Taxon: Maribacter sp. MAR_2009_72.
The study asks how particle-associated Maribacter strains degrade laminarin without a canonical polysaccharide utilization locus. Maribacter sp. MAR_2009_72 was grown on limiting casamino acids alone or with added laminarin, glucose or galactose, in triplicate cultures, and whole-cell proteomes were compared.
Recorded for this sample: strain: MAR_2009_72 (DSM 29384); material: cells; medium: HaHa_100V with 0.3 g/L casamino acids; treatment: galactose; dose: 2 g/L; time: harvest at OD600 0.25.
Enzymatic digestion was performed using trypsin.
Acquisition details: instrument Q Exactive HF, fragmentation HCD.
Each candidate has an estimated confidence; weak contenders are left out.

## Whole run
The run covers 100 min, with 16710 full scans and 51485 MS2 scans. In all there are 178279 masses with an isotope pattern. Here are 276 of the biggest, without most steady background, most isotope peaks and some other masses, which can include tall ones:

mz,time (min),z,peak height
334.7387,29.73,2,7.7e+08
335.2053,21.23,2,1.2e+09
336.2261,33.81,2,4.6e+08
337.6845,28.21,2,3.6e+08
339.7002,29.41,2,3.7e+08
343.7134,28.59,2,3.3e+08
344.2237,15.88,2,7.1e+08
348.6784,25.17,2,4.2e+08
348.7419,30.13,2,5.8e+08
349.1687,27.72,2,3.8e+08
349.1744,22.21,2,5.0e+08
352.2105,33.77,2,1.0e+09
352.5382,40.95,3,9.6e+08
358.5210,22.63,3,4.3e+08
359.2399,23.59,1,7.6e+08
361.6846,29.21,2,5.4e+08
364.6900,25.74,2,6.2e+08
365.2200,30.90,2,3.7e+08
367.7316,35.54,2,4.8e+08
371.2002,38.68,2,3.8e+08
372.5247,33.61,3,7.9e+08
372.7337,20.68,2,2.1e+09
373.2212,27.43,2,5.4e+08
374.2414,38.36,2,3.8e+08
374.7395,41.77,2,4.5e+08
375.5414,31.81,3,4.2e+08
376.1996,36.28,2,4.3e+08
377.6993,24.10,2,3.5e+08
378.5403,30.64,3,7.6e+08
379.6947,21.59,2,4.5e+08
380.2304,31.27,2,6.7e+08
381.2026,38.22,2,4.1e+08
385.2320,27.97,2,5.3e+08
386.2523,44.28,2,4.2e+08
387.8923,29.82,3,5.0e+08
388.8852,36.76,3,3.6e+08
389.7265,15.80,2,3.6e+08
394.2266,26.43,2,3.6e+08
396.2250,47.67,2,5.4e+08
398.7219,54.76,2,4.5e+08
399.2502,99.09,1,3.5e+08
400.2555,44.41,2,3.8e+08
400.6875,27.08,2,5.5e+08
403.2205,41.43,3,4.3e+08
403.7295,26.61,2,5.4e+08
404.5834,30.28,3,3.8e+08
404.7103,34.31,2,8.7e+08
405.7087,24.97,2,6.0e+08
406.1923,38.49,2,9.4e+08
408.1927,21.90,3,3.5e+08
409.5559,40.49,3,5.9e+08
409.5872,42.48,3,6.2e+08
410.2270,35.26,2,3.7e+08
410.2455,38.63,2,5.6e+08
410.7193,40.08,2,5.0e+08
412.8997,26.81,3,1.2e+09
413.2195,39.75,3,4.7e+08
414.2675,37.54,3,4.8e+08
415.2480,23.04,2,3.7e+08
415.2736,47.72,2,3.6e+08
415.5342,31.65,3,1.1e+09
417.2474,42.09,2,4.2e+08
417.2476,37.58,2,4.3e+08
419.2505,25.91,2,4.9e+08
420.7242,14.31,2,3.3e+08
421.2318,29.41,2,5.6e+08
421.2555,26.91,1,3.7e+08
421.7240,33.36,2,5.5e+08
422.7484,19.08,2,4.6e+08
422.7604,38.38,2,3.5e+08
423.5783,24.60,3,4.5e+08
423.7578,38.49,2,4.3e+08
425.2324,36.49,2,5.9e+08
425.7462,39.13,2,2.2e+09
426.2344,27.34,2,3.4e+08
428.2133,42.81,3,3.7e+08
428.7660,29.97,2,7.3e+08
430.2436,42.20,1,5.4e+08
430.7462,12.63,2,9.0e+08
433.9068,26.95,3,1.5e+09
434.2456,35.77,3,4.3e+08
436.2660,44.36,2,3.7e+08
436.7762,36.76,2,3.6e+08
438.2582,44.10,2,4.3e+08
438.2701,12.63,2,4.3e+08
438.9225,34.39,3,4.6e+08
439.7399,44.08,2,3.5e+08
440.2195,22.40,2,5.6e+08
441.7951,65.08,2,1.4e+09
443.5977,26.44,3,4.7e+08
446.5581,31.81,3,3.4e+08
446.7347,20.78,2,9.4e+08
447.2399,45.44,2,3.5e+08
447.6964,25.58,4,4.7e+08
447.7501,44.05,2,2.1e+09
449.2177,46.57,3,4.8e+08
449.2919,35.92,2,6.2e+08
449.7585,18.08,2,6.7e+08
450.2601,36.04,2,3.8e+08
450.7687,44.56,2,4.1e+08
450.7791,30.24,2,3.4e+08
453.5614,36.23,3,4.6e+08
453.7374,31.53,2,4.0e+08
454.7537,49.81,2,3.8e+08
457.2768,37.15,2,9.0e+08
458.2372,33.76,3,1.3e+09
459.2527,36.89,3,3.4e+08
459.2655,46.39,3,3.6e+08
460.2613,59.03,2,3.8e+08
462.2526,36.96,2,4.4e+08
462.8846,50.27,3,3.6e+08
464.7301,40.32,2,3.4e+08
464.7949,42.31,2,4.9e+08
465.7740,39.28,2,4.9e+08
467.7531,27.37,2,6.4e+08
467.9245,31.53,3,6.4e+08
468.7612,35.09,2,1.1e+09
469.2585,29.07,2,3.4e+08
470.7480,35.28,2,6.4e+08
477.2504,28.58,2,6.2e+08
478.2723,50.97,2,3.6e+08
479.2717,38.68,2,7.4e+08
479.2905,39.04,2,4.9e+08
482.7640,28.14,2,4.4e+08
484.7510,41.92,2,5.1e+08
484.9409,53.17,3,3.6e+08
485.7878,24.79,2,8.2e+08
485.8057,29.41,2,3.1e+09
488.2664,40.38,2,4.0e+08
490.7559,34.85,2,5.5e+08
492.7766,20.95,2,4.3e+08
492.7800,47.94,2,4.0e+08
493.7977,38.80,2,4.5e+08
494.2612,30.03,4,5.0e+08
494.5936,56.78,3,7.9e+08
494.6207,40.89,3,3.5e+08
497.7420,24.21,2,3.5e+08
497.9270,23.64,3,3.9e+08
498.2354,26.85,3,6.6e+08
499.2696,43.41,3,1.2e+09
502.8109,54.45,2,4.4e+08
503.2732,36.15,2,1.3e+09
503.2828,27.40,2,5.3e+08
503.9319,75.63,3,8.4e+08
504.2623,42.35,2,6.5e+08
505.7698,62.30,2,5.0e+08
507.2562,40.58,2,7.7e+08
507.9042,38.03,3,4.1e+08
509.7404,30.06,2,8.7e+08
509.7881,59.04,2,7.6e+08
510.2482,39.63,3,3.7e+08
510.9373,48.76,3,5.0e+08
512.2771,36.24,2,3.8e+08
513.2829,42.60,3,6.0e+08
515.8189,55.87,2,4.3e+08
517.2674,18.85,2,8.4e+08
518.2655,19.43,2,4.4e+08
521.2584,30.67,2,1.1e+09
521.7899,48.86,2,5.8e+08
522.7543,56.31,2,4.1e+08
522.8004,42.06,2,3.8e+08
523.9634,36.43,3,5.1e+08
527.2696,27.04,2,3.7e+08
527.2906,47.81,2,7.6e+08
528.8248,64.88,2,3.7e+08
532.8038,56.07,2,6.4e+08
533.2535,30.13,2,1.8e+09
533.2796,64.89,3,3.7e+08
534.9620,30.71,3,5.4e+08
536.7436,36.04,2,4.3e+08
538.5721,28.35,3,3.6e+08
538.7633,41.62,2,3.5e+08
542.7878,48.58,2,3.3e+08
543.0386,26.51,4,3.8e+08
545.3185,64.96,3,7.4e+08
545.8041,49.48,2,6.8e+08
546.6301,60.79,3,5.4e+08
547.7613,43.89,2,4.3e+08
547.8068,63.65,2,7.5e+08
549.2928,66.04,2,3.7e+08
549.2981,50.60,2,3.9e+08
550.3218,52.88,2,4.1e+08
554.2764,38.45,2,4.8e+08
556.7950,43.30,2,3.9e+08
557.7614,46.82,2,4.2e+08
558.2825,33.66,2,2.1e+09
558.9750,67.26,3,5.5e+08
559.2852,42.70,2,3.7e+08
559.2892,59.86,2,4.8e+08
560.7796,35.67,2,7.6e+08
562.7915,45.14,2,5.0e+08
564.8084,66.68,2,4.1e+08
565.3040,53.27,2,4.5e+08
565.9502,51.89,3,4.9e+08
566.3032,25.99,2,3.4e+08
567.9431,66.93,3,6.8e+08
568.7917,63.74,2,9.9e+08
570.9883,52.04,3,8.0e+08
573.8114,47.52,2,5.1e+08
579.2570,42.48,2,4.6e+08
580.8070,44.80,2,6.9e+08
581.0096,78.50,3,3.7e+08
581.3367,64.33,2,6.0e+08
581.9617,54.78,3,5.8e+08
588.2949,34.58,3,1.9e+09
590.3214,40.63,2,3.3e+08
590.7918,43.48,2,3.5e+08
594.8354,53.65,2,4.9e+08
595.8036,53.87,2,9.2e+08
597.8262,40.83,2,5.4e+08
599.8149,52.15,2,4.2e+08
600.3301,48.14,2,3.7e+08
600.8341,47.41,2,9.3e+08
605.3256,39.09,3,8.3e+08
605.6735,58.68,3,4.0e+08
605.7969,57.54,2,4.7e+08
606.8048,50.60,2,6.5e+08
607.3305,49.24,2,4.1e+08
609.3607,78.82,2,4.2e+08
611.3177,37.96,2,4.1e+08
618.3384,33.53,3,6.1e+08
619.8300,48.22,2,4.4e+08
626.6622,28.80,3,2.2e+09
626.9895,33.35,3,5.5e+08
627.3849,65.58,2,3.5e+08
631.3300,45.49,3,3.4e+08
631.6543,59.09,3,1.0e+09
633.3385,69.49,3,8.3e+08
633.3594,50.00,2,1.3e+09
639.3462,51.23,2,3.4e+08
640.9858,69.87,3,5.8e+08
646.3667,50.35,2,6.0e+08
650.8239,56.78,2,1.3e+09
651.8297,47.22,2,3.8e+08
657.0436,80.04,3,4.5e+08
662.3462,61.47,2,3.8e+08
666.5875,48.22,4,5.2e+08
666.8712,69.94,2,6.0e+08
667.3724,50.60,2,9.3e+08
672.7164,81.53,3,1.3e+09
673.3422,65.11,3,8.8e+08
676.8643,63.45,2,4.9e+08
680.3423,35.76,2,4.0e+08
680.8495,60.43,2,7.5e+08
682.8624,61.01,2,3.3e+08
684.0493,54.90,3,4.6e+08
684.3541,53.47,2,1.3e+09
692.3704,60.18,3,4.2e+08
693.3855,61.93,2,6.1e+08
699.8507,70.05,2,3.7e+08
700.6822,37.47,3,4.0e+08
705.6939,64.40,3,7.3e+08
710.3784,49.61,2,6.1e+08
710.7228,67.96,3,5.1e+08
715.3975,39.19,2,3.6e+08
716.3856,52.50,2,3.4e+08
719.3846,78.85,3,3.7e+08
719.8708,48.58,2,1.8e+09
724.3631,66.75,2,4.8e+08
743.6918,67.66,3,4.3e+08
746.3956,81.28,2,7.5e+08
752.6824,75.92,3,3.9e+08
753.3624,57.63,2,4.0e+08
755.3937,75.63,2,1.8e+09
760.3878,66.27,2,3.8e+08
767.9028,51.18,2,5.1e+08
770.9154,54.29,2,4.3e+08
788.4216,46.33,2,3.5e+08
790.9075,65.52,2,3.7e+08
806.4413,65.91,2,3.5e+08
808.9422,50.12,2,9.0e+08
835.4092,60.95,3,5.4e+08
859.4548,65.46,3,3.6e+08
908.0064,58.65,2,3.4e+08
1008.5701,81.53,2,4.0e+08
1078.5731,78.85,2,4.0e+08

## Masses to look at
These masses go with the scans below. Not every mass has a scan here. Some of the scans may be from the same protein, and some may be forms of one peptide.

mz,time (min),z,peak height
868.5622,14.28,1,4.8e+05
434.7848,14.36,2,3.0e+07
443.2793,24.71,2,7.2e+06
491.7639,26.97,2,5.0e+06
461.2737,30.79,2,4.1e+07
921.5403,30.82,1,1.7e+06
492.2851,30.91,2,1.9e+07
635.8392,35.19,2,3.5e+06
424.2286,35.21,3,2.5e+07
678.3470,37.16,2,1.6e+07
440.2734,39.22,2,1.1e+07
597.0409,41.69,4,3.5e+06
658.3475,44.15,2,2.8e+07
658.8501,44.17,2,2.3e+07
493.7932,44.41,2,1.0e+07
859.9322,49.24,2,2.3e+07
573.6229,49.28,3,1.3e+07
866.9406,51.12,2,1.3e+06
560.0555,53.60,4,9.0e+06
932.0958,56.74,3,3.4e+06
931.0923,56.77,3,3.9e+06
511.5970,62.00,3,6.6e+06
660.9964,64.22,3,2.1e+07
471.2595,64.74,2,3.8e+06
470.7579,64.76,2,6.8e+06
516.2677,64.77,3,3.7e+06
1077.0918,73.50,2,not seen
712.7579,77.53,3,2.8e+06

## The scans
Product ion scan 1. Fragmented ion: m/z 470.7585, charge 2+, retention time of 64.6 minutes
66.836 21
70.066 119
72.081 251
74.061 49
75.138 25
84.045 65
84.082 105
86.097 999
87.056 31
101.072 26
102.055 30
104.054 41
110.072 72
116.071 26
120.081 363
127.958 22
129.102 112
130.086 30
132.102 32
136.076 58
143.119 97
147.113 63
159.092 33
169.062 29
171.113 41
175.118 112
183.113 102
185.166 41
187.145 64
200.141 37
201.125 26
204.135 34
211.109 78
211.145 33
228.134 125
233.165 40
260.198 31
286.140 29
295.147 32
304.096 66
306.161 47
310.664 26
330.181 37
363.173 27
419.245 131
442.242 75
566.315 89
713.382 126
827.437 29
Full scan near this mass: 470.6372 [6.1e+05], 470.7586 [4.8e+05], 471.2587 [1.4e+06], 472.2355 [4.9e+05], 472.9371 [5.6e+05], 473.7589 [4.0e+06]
Fragment ions: 175.118 is y1 | 306.161 is y2 | 419.245 is y3 | 566.315 is y4 | 713.382 is y5 | 827.437 is y6 | 228.134 is b2 | 211.109 is b2-NH3 | 200.141 is a2 | 295.147 is internal FF | 86.097 is imm L/I | 87.056 is imm N | 104.054 is imm M | 120.081 is imm F
Possible sequences:
1) LNFFLMR, 99%

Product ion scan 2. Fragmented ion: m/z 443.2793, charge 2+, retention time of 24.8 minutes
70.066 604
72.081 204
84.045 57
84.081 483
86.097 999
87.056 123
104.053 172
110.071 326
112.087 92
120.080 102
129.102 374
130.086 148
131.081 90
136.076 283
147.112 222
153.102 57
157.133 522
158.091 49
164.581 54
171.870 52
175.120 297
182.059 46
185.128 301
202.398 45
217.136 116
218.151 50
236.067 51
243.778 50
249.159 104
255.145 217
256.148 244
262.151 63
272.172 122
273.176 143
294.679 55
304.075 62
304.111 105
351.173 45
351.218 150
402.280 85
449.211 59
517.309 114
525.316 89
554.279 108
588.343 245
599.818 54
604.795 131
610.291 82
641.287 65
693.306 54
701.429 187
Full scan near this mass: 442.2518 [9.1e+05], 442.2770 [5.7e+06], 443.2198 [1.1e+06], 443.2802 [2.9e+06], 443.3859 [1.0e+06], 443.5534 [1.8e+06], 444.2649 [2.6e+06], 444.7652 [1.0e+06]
Fragment ions: 175.120 is y1 | 402.280 is y3 | 517.309 is y4 | 588.343 is y5 | 294.679 is y5^2 | 701.429 is y6 | 351.218 is y6^2 | 185.128 is b2 | 158.091 is y1-NH3 | 157.133 is a2 | 72.081 is imm V | 84.081 is imm K-NH3 | 86.097 is imm L/I | 112.087 is imm R-NH3
Possible sequences:
1) ALLADVKR, 80%

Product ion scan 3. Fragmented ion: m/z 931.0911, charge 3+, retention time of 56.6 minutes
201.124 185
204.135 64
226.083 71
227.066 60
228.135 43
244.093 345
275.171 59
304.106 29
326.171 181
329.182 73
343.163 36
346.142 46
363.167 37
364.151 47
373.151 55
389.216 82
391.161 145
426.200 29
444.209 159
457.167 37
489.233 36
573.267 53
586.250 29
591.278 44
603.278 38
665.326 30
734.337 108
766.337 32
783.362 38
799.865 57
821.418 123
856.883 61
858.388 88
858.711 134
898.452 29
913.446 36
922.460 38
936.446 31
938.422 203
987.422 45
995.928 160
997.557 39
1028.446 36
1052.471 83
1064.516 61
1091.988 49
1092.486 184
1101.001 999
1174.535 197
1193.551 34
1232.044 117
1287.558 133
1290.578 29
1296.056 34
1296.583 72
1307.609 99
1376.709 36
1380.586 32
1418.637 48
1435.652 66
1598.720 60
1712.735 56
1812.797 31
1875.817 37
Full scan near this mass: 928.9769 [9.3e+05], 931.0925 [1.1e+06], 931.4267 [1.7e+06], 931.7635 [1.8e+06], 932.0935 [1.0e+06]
Fragment ions: 204.135 is y2 | 275.171 is y3 | 389.216 is y4 | 665.326 is y6 | 821.418 is y7 | 936.446 is y8 | 1064.516 is y9 | 1307.609 is y11 | 1435.652 is y12 | 799.865 is y13^2 | 1712.735 is y14 | 856.883 is y14^2 | 1875.817 is y15 | 938.422 is y15^2 | 995.928 is y16^2 | 1052.471 is y17^2 | 1101.001 is y18^2 | 1174.535 is y19^2 | 1232.044 is y20^2 | 1296.056 is y21^2 | 201.124 is b2 | 329.182 is b3 | 444.209 is b4 | 591.278 is b5 | 1193.551 is b10 | 1598.720 is b13 | 1290.578 is y11-NH3 | 1418.637 is y12-NH3 | 987.422 is y16-NH3^2 | 1091.988 is y18-H2O^2 | 1092.486 is y18-NH3^2 | 1287.558 is y21-NH3^2 | 426.200 is b4-H2O | 573.267 is b5-H2O | 228.135 is internal VQ | 244.093 is internal QD | 326.171 is internal PLD | 343.163 is internal VQD | 391.161 is internal QDF | 489.233 is internal PLDY | 603.278 is internal PLDYN | 766.337 is internal PLDYNY
Possible sequences:
1) TVQDFPLDYNYQNEQDRFENAGK, 99%

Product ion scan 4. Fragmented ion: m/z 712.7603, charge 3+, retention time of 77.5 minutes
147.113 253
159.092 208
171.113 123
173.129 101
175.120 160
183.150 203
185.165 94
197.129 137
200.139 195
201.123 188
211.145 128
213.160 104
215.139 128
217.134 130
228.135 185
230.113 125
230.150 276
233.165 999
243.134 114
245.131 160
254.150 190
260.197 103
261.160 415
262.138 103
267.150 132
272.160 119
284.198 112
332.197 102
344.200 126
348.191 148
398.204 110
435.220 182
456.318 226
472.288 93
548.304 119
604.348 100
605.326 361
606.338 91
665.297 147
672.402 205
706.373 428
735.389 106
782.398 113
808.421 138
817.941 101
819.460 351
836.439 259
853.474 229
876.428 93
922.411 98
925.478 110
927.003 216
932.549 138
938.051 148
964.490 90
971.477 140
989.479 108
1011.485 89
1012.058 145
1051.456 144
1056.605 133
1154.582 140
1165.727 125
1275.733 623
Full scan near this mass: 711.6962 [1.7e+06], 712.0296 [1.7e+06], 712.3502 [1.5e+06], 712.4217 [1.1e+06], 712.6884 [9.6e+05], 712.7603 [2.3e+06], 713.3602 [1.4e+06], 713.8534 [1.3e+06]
Fragment ions: none
Possible sequences: not identified

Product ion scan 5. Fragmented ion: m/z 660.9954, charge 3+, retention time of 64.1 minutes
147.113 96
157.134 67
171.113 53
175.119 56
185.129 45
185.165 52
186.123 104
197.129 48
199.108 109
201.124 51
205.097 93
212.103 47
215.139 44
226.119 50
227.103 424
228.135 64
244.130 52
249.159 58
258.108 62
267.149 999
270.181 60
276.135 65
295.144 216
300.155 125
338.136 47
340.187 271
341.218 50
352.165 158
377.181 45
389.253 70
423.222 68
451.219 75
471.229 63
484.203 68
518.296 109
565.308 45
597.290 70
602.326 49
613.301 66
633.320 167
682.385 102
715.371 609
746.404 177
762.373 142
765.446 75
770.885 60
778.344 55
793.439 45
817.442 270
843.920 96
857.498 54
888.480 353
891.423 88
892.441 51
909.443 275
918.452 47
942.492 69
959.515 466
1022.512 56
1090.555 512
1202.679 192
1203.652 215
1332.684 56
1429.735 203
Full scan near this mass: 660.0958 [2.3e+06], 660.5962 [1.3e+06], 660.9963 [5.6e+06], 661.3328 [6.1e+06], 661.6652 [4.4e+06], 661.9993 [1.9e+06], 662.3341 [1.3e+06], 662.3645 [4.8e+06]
Fragment ions: 147.113 is y1 | 389.253 is y3 | 518.296 is y4 | 633.320 is y5 | 746.404 is y6 | 817.442 is y7 | 888.480 is y8 | 959.515 is y9 | 1090.555 is y10 | 602.326 is y11^2 | 1332.684 is y12 | 1429.735 is y13 | 715.371 is y13^2 | 843.920 is y16^2 | 295.144 is b2 | 352.165 is b3 | 778.344 is b7 | 891.423 is b8 | 942.492 is y9-NH3 | 770.885 is y14-H2O^2 | 267.149 is a2 | 157.134 is internal AL-CO | 185.129 is internal AL | 199.108 is internal EP-CO | 205.097 is internal FG | 227.103 is internal EP | 258.108 is internal GAE | 276.135 is internal FGA | 300.155 is internal ALD | 340.187 is internal PEI | 471.229 is internal PEIM | 613.301 is internal PEIMAA
Possible sequences:
1) FFGAEPEIMAAALDENKK, 99%

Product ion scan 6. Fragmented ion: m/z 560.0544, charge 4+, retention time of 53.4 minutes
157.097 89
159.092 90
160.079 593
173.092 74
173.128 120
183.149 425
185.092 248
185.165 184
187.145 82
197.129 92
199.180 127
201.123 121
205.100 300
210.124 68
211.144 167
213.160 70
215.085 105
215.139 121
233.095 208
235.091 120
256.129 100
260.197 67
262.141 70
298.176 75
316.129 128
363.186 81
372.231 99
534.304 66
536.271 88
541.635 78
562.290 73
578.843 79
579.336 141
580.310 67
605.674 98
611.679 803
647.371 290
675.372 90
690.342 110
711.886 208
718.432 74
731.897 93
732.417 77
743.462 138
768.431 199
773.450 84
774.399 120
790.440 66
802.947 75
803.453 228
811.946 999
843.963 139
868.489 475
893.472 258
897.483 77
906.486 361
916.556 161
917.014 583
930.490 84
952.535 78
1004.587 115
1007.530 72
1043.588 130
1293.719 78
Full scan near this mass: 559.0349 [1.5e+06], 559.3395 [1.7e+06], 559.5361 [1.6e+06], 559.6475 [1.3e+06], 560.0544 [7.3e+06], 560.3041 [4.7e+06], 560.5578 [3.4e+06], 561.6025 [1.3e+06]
Fragment ions: 262.141 is y2 | 363.186 is y3 | 774.399 is y7 | 930.490 is y8 | 1043.588 is y9 | 578.843 is y10^2 | 1293.719 is y11 | 647.371 is y11^2 | 711.886 is y12^2 | 768.431 is y13^2 | 811.946 is y14^2 | 541.635 is y14^3 | 868.489 is y15^2 | 579.336 is y15^3 | 917.014 is y16^2 | 611.679 is y16^3 | 952.535 is y17^2 | 233.095 is b2 | 732.417 is b13^2 | 173.092 is y3-H2O^2 | 802.947 is y14-H2O^2 | 215.085 is b2-H2O | 316.129 is b3-H2O | 205.100 is a2 | 157.097 is internal PS-CO | 173.128 is internal LS-CO | 183.149 is internal PL-CO | 185.092 is internal PS | 187.145 is internal LT-CO | 197.129 is internal LT-H2O | 201.123 is internal LS | 211.144 is internal PL | 215.139 is internal LT | 298.176 is internal PLS
Possible sequences:
1) MTTAPLSLEHIIRPSNLTDK, 99%

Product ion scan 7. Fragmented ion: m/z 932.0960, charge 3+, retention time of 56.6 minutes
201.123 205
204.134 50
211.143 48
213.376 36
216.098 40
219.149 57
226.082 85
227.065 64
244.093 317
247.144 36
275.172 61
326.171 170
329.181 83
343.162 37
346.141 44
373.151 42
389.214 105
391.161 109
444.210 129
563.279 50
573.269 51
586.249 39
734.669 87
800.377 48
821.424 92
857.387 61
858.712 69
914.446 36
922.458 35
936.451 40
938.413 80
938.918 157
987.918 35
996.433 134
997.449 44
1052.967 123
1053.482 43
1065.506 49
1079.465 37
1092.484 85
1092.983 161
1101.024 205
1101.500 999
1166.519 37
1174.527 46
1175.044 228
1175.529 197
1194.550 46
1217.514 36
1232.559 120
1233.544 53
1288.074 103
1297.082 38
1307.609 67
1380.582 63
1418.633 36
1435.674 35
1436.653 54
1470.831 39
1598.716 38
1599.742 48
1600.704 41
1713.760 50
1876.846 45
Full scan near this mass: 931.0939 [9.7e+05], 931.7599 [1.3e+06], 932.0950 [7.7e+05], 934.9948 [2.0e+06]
Fragment ions: 204.134 is y2 | 275.172 is y3 | 389.214 is y4 | 821.424 is y7 | 936.451 is y8 | 1307.609 is y11 | 1435.674 is y12 | 1598.716 is y13 | 1713.760 is y14 | 857.387 is y14^2 | 1876.846 is y15 | 938.918 is y15^2 | 996.433 is y16^2 | 1052.967 is y17^2 | 1101.500 is y18^2 | 1175.044 is y19^2 | 1232.559 is y20^2 | 201.123 is b2 | 329.181 is b3 | 444.210 is b4 | 1194.550 is b10 | 1175.529 is y10-H2O | 1418.633 is y12-NH3 | 987.918 is y16-NH3^2 | 1092.484 is y18-H2O^2 | 1092.983 is y18-NH3^2 | 1166.519 is y19-NH3^2 | 1288.074 is y21-NH3^2 | 573.269 is b5-H2O | 211.143 is internal PL | 216.098 is internal QD-CO | 244.093 is internal QD | 343.162 is internal VQD | 391.161 is internal QDF
Possible sequences:
1) TVQDFPLDYN(deam)YQNEQDRFENAGK at M+2, 60%
2) TVQDFPLDYNYQNEQ(deam)DRFENAGK at M+2, 25%

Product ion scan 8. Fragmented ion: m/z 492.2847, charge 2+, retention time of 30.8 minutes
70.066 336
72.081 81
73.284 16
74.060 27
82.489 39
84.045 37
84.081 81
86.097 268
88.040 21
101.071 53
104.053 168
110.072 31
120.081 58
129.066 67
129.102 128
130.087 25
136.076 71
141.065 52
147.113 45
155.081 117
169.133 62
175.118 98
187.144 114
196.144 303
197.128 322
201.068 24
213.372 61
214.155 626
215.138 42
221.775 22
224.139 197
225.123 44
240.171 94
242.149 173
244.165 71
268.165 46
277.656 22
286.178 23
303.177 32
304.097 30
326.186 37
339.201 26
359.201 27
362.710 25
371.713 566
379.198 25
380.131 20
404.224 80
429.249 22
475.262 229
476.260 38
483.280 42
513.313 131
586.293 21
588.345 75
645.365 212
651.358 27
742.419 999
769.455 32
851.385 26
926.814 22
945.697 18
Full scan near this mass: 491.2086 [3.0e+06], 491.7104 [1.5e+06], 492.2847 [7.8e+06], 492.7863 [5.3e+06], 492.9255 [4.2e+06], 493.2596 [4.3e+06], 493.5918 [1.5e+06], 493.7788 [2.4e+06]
Fragment ions: 175.118 is y1 | 303.177 is y2 | 404.224 is y3 | 475.262 is y4 | 588.345 is y5 | 645.365 is y6 | 742.419 is y7 | 371.713 is y7^2 | 242.149 is b2 | 339.201 is b3 | 362.710 is y7-H2O^2 | 224.139 is b2-H2O | 225.123 is b2-NH3 | 379.198 is b4-NH3 | 101.071 is a1 | 214.155 is a2 | 483.280 is precursor-H2O^2 | 155.081 is internal PG | 268.165 is internal LPG | 286.178 is internal IAT | 70.066 is imm P | 74.060 is imm T | 84.045 is imm Q-NH3 | 86.097 is imm L/I
Possible sequences:
1) QLPGIATQR, 99%

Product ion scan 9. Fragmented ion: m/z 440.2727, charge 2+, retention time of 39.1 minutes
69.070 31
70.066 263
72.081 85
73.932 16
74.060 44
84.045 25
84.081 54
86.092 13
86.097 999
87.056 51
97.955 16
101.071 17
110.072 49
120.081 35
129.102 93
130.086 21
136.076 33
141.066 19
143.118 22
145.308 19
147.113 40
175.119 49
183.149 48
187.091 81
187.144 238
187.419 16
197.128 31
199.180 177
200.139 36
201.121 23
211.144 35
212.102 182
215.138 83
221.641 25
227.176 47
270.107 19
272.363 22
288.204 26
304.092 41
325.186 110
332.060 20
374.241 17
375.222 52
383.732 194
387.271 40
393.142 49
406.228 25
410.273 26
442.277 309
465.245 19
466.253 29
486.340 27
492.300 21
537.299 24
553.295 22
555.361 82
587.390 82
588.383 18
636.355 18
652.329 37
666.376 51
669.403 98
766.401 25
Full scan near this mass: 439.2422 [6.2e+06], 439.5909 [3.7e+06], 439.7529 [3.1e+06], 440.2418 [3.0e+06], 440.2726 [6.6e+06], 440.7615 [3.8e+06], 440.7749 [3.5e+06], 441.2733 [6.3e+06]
Fragment ions: 175.119 is y1 | 442.277 is y4 | 221.641 is y4^2 | 555.361 is y5 | 669.403 is y6 | 383.732 is y7^2 | 211.144 is b2 | 325.186 is b3 | 375.222 is y7-NH3^2 | 183.149 is a2 | 197.128 is internal PV | 212.102 is internal PN | 70.066 is imm P | 72.081 is imm V | 86.097 is imm L/I | 87.056 is imm N
Possible sequences:
1) LPNLPVAR, 60%

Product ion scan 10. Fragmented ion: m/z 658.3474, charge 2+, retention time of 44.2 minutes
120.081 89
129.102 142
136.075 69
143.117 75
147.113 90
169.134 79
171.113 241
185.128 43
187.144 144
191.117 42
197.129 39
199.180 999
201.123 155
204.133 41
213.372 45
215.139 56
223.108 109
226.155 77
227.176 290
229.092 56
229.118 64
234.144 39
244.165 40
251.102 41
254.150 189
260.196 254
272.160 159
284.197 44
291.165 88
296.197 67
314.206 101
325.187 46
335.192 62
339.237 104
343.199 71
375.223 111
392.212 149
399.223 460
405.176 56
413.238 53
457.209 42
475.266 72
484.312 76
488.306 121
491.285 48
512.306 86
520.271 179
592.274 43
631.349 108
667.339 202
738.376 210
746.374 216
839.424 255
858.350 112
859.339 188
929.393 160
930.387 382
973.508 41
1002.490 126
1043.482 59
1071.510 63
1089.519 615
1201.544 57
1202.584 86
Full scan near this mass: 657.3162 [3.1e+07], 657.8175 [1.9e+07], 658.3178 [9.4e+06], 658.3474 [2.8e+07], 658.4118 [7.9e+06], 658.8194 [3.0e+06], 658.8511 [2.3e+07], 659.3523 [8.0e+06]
Fragment ions: 147.113 is y1 | 234.144 is y2 | 335.192 is y3 | 520.271 is y5 | 667.339 is y6 | 738.376 is y7 | 839.424 is y8 | 1002.490 is y9 | 1089.519 is y10 | 227.176 is b2 | 314.206 is b3 | 129.102 is y1-H2O | 1071.510 is y10-H2O | 296.197 is b3-H2O | 631.349 is b6-H2O | 199.180 is a2 | 201.123 is internal IS | 223.108 is internal SY-CO | 251.102 is internal SY | 120.081 is imm F | 136.075 is imm Y
Possible sequences:
1) IISYTAFGQTSK, 99%

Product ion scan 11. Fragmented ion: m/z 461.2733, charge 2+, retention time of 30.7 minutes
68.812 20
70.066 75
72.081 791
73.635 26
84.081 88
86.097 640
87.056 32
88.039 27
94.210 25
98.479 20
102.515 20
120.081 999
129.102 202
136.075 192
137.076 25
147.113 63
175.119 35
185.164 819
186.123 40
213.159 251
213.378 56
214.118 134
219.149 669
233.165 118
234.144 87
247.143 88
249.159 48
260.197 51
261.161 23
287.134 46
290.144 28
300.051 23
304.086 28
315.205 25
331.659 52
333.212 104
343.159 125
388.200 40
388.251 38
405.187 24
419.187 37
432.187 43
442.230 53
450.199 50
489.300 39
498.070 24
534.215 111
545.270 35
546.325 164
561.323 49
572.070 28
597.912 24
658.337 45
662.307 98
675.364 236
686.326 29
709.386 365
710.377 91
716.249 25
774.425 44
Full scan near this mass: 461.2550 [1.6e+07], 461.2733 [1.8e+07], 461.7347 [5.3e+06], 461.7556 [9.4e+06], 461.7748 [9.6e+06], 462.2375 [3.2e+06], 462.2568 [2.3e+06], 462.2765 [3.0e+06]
Fragment ions: 147.113 is y1 | 260.197 is y2 | 388.251 is y4 | 489.300 is y5 | 546.325 is y6 | 709.386 is y7 | 213.159 is b2 | 129.102 is y1-H2O | 185.164 is a2 | 287.134 is internal GTGA | 72.081 is imm V | 84.081 is imm K-NH3 | 86.097 is imm L/I | 136.075 is imm Y
Possible sequences:
1) VLYGTGAIK, 99%

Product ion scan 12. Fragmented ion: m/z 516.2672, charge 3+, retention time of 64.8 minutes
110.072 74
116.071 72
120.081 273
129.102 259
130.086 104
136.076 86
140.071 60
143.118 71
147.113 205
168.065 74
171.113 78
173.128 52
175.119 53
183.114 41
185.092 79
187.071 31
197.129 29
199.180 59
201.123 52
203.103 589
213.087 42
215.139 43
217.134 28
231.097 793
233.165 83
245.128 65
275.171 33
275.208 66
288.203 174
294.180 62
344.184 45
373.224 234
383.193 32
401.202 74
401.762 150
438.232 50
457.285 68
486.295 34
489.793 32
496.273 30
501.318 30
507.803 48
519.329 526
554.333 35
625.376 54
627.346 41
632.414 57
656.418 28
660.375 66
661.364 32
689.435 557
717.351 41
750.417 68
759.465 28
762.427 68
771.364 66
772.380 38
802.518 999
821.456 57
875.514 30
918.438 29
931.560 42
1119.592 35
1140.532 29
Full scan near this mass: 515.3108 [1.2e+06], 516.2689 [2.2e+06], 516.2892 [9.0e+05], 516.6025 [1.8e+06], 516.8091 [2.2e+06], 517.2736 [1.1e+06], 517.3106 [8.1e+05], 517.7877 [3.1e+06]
Fragment ions: 147.113 is y1 | 294.180 is y2 | 554.333 is y4 | 625.376 is y5 | 762.427 is y6 | 875.514 is y7 | 1119.592 is y9 | 717.351 is y12^2 | 171.113 is b2 | 1140.532 is b10 | 129.102 is y1-H2O | 130.086 is y1-NH3 | 143.118 is a2 | 110.072 is imm H | 120.081 is imm F
Possible sequences:
1) IGNE(me)DELHAFLFK, 55%
2) IGNEDE(me)LHAFLFK, 15%
Too few site-determining ions to place the modification firmly.

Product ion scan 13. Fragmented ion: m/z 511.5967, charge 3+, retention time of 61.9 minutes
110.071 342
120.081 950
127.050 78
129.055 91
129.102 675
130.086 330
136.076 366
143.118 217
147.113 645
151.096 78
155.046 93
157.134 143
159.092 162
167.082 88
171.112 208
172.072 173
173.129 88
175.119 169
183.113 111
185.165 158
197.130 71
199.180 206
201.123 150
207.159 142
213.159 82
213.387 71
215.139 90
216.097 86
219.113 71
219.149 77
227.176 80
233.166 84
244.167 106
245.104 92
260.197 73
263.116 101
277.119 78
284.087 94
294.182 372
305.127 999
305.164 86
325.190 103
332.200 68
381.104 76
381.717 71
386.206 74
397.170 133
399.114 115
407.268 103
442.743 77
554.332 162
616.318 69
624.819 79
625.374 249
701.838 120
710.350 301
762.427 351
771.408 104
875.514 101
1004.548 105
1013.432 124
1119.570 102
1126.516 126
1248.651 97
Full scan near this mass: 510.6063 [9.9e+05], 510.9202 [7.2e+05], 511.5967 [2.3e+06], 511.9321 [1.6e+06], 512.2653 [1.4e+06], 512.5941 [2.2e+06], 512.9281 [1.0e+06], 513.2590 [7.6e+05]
Fragment ions: 147.113 is y1 | 294.182 is y2 | 407.268 is y3 | 554.332 is y4 | 625.374 is y5 | 762.427 is y6 | 381.717 is y6^2 | 875.514 is y7 | 1004.548 is y8 | 1119.570 is y9 | 624.819 is y10^2 | 710.350 is y12^2 | 171.112 is b2 | 1126.516 is b10 | 129.102 is y1-H2O | 130.086 is y1-NH3 | 701.838 is y12-NH3^2 | 397.170 is b4-NH3 | 143.118 is a2 | 172.072 is internal GN | 219.113 is internal AF | 110.071 is imm H | 120.081 is imm F
Possible sequences:
1) IGNEDELHAFLFK, 99%

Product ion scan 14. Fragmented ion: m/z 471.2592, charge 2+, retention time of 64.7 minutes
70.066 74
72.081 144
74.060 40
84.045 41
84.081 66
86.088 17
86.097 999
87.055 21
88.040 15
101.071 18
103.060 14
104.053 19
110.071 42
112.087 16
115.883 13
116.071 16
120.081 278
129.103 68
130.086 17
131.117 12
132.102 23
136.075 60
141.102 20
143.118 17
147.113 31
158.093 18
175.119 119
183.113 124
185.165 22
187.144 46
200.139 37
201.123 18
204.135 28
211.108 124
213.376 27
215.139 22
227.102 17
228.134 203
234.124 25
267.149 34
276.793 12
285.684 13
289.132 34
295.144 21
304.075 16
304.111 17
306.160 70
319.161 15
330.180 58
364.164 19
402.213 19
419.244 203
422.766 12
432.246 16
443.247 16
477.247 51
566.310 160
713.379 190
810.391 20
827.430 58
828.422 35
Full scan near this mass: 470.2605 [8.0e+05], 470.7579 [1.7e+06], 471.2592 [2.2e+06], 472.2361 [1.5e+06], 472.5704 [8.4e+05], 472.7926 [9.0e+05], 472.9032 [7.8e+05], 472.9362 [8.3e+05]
Fragment ions: 175.119 is y1 | 306.160 is y2 | 419.244 is y3 | 566.310 is y4 | 713.379 is y5 | 827.430 is y6 | 228.134 is b2 | 158.093 is y1-NH3 | 289.132 is y2-NH3 | 402.213 is y3-NH3 | 810.391 is y6-NH3 | 211.108 is b2-NH3 | 200.139 is a2 | 267.149 is internal FF-CO | 295.144 is internal FF | 86.097 is imm L/I | 87.055 is imm N | 104.053 is imm M | 112.087 is imm R-NH3 | 120.081 is imm F
Possible sequences:
1) LNFFLMR at M+1, 99%

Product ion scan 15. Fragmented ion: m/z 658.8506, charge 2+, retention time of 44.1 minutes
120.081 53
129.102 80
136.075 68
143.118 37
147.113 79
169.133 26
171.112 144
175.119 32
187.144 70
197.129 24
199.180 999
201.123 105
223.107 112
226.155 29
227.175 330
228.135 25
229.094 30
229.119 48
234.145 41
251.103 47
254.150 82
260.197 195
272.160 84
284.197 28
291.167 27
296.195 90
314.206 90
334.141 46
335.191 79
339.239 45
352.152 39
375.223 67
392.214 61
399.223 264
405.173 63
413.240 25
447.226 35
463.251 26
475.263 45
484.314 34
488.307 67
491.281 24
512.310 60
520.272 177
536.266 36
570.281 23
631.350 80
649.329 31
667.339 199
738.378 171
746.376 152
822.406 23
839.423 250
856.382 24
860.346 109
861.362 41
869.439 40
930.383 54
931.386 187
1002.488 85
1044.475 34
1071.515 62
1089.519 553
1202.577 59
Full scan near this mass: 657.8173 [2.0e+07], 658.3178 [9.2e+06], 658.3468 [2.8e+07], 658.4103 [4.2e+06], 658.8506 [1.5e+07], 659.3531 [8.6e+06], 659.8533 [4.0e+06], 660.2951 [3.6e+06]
Fragment ions: 147.113 is y1 | 234.145 is y2 | 335.191 is y3 | 463.251 is y4 | 520.272 is y5 | 667.339 is y6 | 738.378 is y7 | 839.423 is y8 | 1002.488 is y9 | 1089.519 is y10 | 227.175 is b2 | 314.206 is b3 | 129.102 is y1-H2O | 649.329 is y6-H2O | 1071.515 is y10-H2O | 296.195 is b3-H2O | 631.350 is b6-H2O | 199.180 is a2 | 201.123 is internal IS | 223.107 is internal SY-CO | 251.103 is internal SY | 334.141 is internal SYT-H2O | 352.152 is internal SYT | 120.081 is imm F | 136.075 is imm Y
Possible sequences:
1) IISYTAFGQTSK at M+1, 99%

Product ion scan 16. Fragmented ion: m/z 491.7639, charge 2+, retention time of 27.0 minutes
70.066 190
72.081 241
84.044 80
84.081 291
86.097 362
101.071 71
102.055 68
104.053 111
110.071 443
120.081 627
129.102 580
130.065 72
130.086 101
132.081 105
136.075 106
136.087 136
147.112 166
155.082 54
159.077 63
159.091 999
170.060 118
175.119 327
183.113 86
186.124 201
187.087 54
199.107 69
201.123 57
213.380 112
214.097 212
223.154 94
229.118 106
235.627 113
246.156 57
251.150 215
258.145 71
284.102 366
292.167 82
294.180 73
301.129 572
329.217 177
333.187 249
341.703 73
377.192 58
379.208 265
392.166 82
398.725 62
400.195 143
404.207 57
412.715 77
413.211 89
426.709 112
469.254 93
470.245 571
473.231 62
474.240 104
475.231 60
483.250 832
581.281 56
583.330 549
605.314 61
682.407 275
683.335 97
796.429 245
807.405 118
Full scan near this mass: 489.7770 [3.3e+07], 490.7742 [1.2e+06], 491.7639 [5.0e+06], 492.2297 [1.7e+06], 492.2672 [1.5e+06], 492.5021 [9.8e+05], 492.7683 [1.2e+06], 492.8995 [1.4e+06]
Fragment ions: 175.119 is y1 | 246.156 is y2 | 333.187 is y3 | 470.245 is y4 | 235.627 is y4^2 | 583.330 is y5 | 292.167 is y5^2 | 341.703 is y6^2 | 398.725 is y7^2 | 301.129 is b2 | 400.195 is b3 | 284.102 is b2-NH3 | 483.250 is precursor-NH3^2 | 159.077 is internal SA | 223.154 is internal LH-CO | 251.150 is internal LH | 72.081 is imm V | 86.097 is imm L/I | 110.071 is imm H | 159.091 is imm W
Possible sequences:
1) WNVLHSAR, 99%

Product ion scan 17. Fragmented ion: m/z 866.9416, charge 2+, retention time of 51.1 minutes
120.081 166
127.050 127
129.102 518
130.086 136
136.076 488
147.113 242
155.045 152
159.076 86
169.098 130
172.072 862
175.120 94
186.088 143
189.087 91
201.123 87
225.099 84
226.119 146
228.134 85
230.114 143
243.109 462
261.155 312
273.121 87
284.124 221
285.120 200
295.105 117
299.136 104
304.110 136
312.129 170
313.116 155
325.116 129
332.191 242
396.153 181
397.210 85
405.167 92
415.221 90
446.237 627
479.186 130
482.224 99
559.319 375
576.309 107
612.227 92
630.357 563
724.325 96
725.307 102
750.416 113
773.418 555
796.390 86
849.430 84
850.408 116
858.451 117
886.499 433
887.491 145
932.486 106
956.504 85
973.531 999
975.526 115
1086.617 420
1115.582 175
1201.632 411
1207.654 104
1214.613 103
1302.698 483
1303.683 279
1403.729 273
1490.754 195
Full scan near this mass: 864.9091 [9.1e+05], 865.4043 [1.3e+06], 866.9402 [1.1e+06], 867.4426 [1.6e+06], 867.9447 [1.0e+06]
Fragment ions: 147.113 is y1 | 261.155 is y2 | 332.191 is y3 | 446.237 is y4 | 559.319 is y5 | 630.357 is y6 | 773.418 is y7 | 886.499 is y8 | 973.531 is y9 | 1086.617 is y10 | 1201.632 is y11 | 1302.698 is y12 | 1403.729 is y13 | 172.072 is b2 | 243.109 is b3 | 129.102 is y1-H2O | 130.086 is y1-NH3 | 956.504 is y9-NH3 | 155.045 is b2-NH3 | 225.099 is b3-H2O | 312.129 is b4-H2O | 313.116 is b4-NH3 | 159.076 is internal AS | 186.088 is internal NA | 189.087 is internal ST | 201.123 is internal LS | 228.134 is internal LN | 273.121 is internal NAS | 415.221 is internal SLE(me)A
Possible sequences:
1) GNASTTDLSLE(me)ALNANK, 90%

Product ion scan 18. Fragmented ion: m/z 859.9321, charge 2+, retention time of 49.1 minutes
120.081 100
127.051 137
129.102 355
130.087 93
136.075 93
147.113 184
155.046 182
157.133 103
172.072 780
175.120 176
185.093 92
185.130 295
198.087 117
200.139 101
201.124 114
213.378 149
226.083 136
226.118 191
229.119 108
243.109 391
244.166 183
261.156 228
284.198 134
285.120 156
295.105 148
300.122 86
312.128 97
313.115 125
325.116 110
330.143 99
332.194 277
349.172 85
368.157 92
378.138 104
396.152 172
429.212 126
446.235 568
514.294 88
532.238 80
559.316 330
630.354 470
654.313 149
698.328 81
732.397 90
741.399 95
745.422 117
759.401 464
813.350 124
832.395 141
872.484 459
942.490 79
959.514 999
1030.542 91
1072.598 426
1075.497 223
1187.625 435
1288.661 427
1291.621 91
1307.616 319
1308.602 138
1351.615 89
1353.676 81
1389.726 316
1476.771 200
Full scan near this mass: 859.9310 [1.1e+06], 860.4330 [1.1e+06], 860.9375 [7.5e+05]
Compared with scan 17, the neutral mass is about 14.02 Da lighter. The peaks in common include scan 17's b2, b3, y1, y2, y3, y4, y5 and y6. Moved by the same mass: scan 17's y7 to 759.401, y8 to 872.484, y9 to 959.514, y10 to 1072.598, y11 to 1187.625.
Fragment ions: 147.113 is y1 | 261.156 is y2 | 332.194 is y3 | 446.235 is y4 | 559.316 is y5 | 630.354 is y6 | 759.401 is y7 | 872.484 is y8 | 959.514 is y9 | 1072.598 is y10 | 1187.625 is y11 | 1288.661 is y12 | 1389.726 is y13 | 1476.771 is y14 | 172.072 is b2 | 243.109 is b3 | 330.143 is b4 | 532.238 is b6 | 129.102 is y1-H2O | 130.087 is y1-NH3 | 429.212 is y4-NH3 | 741.399 is y7-H2O | 942.490 is y9-NH3 | 155.046 is b2-NH3 | 226.083 is b3-NH3 | 312.128 is b4-H2O | 313.115 is b4-NH3 | 157.133 is internal AL-CO | 185.130 is internal AL | 201.124 is internal LS | 229.119 is internal DL
Possible sequences:
1) GNASTTDLSLEALNANK, 99%

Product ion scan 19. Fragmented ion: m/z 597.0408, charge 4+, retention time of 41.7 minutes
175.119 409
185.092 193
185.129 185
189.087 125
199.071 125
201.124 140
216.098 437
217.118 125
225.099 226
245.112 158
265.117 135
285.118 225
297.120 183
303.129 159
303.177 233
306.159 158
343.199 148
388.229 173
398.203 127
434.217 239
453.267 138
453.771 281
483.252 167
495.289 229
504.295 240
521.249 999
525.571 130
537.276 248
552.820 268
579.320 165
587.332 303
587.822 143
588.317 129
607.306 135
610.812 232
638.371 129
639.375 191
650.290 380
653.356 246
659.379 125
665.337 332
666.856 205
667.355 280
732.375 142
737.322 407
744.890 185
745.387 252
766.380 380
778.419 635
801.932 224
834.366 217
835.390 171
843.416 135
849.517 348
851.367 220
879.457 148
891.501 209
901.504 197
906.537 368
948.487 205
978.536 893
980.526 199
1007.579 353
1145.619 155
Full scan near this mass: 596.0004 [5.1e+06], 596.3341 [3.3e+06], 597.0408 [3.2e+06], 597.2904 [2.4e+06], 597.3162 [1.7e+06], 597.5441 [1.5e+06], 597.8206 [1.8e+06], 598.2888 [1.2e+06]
Fragment ions: 175.119 is y1 | 303.177 is y2 | 434.217 is y3 | 521.249 is y4 | 650.290 is y5 | 737.322 is y6 | 851.367 is y7 | 343.199 is b3 | 607.306 is b5 | 610.812 is b11^2 | 667.355 is b12^2
Possible sequences:
1) KDVYTKEDLAGIEANSESMQR at M+1, 99%

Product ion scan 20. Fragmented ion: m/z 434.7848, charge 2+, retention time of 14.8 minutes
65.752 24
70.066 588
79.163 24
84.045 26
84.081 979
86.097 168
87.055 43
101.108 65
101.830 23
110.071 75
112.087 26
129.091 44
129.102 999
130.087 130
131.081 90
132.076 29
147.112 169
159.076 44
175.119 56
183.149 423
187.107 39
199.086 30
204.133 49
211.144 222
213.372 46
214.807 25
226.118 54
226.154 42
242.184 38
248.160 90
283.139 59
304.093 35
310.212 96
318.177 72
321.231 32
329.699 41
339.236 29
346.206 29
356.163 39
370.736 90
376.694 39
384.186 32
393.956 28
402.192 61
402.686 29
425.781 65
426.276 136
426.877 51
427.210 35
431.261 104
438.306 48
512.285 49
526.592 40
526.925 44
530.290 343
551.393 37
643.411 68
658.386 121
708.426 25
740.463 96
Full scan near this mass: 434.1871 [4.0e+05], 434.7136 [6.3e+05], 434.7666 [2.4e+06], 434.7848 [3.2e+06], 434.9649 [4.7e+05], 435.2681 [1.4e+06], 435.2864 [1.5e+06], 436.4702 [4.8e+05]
Fragment ions: 147.112 is y1 | 318.177 is y3 | 431.261 is y4 | 643.411 is y6 | 740.463 is y7 | 370.736 is y7^2 | 226.154 is b2 | 339.236 is b3 | 438.306 is b4 | 551.393 is b5 | 129.102 is y1-H2O | 130.087 is y1-NH3 | 321.231 is b3-H2O | 211.144 is b4-NH3^2 | 101.108 is a1 | 425.781 is precursor-H2O^2 | 310.212 is internal PLV | 70.066 is imm P | 84.081 is imm K-NH3 | 86.097 is imm L/I | 87.055 is imm N
Possible sequences:
1) KPLVIGNK, 99%

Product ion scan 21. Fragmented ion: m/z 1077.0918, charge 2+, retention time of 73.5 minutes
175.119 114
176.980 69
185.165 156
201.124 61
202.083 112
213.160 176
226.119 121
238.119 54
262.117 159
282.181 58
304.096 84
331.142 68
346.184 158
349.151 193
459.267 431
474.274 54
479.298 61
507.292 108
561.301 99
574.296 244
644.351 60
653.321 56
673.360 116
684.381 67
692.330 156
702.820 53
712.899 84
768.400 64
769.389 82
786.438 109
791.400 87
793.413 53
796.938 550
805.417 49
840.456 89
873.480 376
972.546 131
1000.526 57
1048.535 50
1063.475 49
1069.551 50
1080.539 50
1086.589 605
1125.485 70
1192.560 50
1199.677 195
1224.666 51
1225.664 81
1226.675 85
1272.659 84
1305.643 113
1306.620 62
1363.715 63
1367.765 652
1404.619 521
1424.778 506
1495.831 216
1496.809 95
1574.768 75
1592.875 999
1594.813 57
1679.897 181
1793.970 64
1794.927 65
Fragment ions: 175.119 is y1 | 346.184 is y3 | 459.267 is y4 | 574.296 is y5 | 673.360 is y6 | 786.438 is y7 | 873.480 is y8 | 972.546 is y9 | 1086.589 is y10 | 1199.677 is y11 | 1367.765 is y13 | 684.381 is y13^2 | 1424.778 is y14 | 712.899 is y14^2 | 1495.831 is y15 | 1592.875 is y16 | 796.938 is y16^2 | 1679.897 is y17 | 840.456 is y17^2 | 1793.970 is y18 | 213.160 is b2 | 474.274 is b4 | 561.301 is b5 | 1069.551 is y10-NH3 | 768.400 is b8-H2O | 769.389 is b8-NH3 | 185.165 is a2 | 201.124 is internal SL | 202.083 is internal NS | 226.119 is internal PAG | 262.117 is internal FN | 282.181 is internal PAI | 331.142 is internal FNS-H2O | 349.151 is internal FNS | 507.292 is internal PAGPAI
Possible sequences:
1) LVFNSPAGPAINVSLVDLGNR, 99%

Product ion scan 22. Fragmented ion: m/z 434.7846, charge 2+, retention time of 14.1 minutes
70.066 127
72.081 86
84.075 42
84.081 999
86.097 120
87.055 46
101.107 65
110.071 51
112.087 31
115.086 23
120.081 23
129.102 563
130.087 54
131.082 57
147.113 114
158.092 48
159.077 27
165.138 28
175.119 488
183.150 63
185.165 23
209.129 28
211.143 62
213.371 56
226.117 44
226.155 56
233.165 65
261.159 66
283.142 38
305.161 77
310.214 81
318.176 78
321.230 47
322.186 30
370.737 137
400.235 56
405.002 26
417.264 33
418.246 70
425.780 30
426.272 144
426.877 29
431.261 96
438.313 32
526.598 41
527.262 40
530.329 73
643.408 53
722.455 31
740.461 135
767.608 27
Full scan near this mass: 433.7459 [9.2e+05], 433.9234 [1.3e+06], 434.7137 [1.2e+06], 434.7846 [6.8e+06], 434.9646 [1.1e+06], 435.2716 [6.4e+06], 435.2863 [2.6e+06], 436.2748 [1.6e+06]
Same precursor as scan 20. Shared peaks include that scan's b2, b4, y1, y3, y4, y6, y7 and y7^2.
Fragment ions: 147.113 is y1 | 261.159 is y2 | 318.176 is y3 | 431.261 is y4 | 530.329 is y5 | 643.408 is y6 | 740.461 is y7 | 370.737 is y7^2 | 226.155 is b2 | 438.313 is b4 | 722.455 is b7 | 129.102 is y1-H2O | 130.087 is y1-NH3 | 209.129 is b2-NH3 | 321.230 is b3-H2O | 211.143 is b4-NH3^2 | 101.107 is a1 | 425.780 is precursor-H2O^2 | 426.272 is precursor-NH3^2 | 310.214 is internal PLV | 70.066 is imm P | 72.081 is imm V | 84.081 is imm K-NH3 | 86.097 is imm L/I | 87.055 is imm N
Possible sequences:
1) KPLVIGNK, 99%

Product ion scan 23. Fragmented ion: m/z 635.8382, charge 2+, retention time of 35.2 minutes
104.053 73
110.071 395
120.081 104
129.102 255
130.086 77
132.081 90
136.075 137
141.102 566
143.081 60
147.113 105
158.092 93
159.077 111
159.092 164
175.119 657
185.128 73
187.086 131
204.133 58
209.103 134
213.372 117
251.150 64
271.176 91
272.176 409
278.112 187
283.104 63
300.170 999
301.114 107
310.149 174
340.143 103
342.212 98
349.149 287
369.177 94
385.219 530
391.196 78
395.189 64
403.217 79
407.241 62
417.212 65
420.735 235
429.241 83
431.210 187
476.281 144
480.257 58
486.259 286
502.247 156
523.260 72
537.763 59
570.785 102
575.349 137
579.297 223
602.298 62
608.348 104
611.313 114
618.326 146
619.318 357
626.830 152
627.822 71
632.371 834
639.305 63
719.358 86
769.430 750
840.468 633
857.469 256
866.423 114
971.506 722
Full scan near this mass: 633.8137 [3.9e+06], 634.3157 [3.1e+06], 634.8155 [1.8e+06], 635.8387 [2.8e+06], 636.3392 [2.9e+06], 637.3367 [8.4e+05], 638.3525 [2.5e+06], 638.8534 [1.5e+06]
Fragment ions: 175.119 is y1 | 476.281 is y4 | 575.349 is y5 | 632.371 is y6 | 769.430 is y7 | 385.219 is y7^2 | 840.468 is y8 | 420.735 is y8^2 | 971.506 is y9 | 486.259 is y9^2 | 579.297 is y10^2 | 300.170 is b2 | 431.210 is b3 | 502.247 is b4 | 639.305 is b5 | 158.092 is y1-NH3 | 570.785 is y10-NH3^2 | 272.176 is a2 | 403.217 is a3 | 611.313 is a5 | 626.830 is precursor-H2O^2 | 209.103 is internal AH | 340.143 is internal MAH | 104.053 is imm M | 110.071 is imm H | 159.092 is imm W
Possible sequences:
1) LWMAHGVTTVR, 99%

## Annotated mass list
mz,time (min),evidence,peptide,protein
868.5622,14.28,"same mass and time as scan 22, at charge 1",KPLVIGNK,-
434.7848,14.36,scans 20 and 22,KPLVIGNK,-
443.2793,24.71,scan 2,ALLADVKR (uncertain),"Amidohydrolase family protein (A0ABY0UL59), if the peptide is right"
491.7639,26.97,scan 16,WNVLHSAR,Amidohydrolase family protein (A0ABY0UL59)
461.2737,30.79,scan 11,VLYGTGAIK,a variant or close relative of Amidohydrolase family protein (A0ABY0UL59)
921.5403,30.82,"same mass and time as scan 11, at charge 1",VLYGTGAIK,a variant or close relative of Amidohydrolase family protein (A0ABY0UL59)
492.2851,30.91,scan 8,QLPGIATQR,araA
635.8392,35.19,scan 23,LWMAHGVTTVR,Amidohydrolase family protein (A0ABY0UL59)
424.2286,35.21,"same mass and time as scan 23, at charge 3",LWMAHGVTTVR,Amidohydrolase family protein (A0ABY0UL59)
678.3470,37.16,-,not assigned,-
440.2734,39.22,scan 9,LPNLPVAR (uncertain),"araA, if the peptide is right"
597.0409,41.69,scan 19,KDVYTKEDLAGIEANSESMQR at M+1,-
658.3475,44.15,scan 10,IISYTAFGQTSK,Amidohydrolase family protein (A0ABY0UL59)
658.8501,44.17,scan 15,IISYTAFGQTSK at M+1,Amidohydrolase family protein (A0ABY0UL59)
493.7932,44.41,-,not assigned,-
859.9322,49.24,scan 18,GNASTTDLSLEALNANK,-
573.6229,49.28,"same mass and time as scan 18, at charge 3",GNASTTDLSLEALNANK,-
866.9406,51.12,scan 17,GNASTTDLSLE(me)ALNANK,-
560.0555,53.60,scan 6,MTTAPLSLEHIIRPSNLTDK,-
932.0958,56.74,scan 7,TVQDFPLDYN(deam)YQNEQDRFENAGK at M+2 (uncertain),Amidohydrolase family protein (A0ABY0UL59)
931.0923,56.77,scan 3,TVQDFPLDYNYQNEQDRFENAGK,Amidohydrolase family protein (A0ABY0UL59)
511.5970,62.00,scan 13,IGNEDELHAFLFK,-
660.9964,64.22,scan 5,FFGAEPEIMAAALDENKK,Amidohydrolase family protein (A0ABY0UL59)
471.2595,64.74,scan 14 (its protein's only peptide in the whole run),LNFFLMR at M+1,1-acyl-sn-glycerol-3-phosphate acyltransferase (A0A1H4LJK5) (rests on one peptide)
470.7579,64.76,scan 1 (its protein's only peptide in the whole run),LNFFLMR,1-acyl-sn-glycerol-3-phosphate acyltransferase (A0A1H4LJK5) (rests on one peptide)
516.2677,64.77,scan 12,IGNE(me)DELHAFLFK (uncertain),-
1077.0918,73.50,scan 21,LVFNSPAGPAINVSLVDLGNR,araA
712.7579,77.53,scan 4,not assigned,-

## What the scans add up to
- Scans 3, 5, 7, 10, 11, 15, 16 and 23: 6 peptides of Amidohydrolase family protein (SAMN05192545_2202, A0ABY0UL59, Maribacter dokdonensis) or of its close relatives. Scan 2 may belong here too.
- Scans 8 and 21: 2 peptides of L-arabinose isomerase (araA, A0A223V1U8, Maribacter cobaltidurans). These scans cover residues 287-295 and 381-401 of its 502 residues. Scan 9 may belong here too.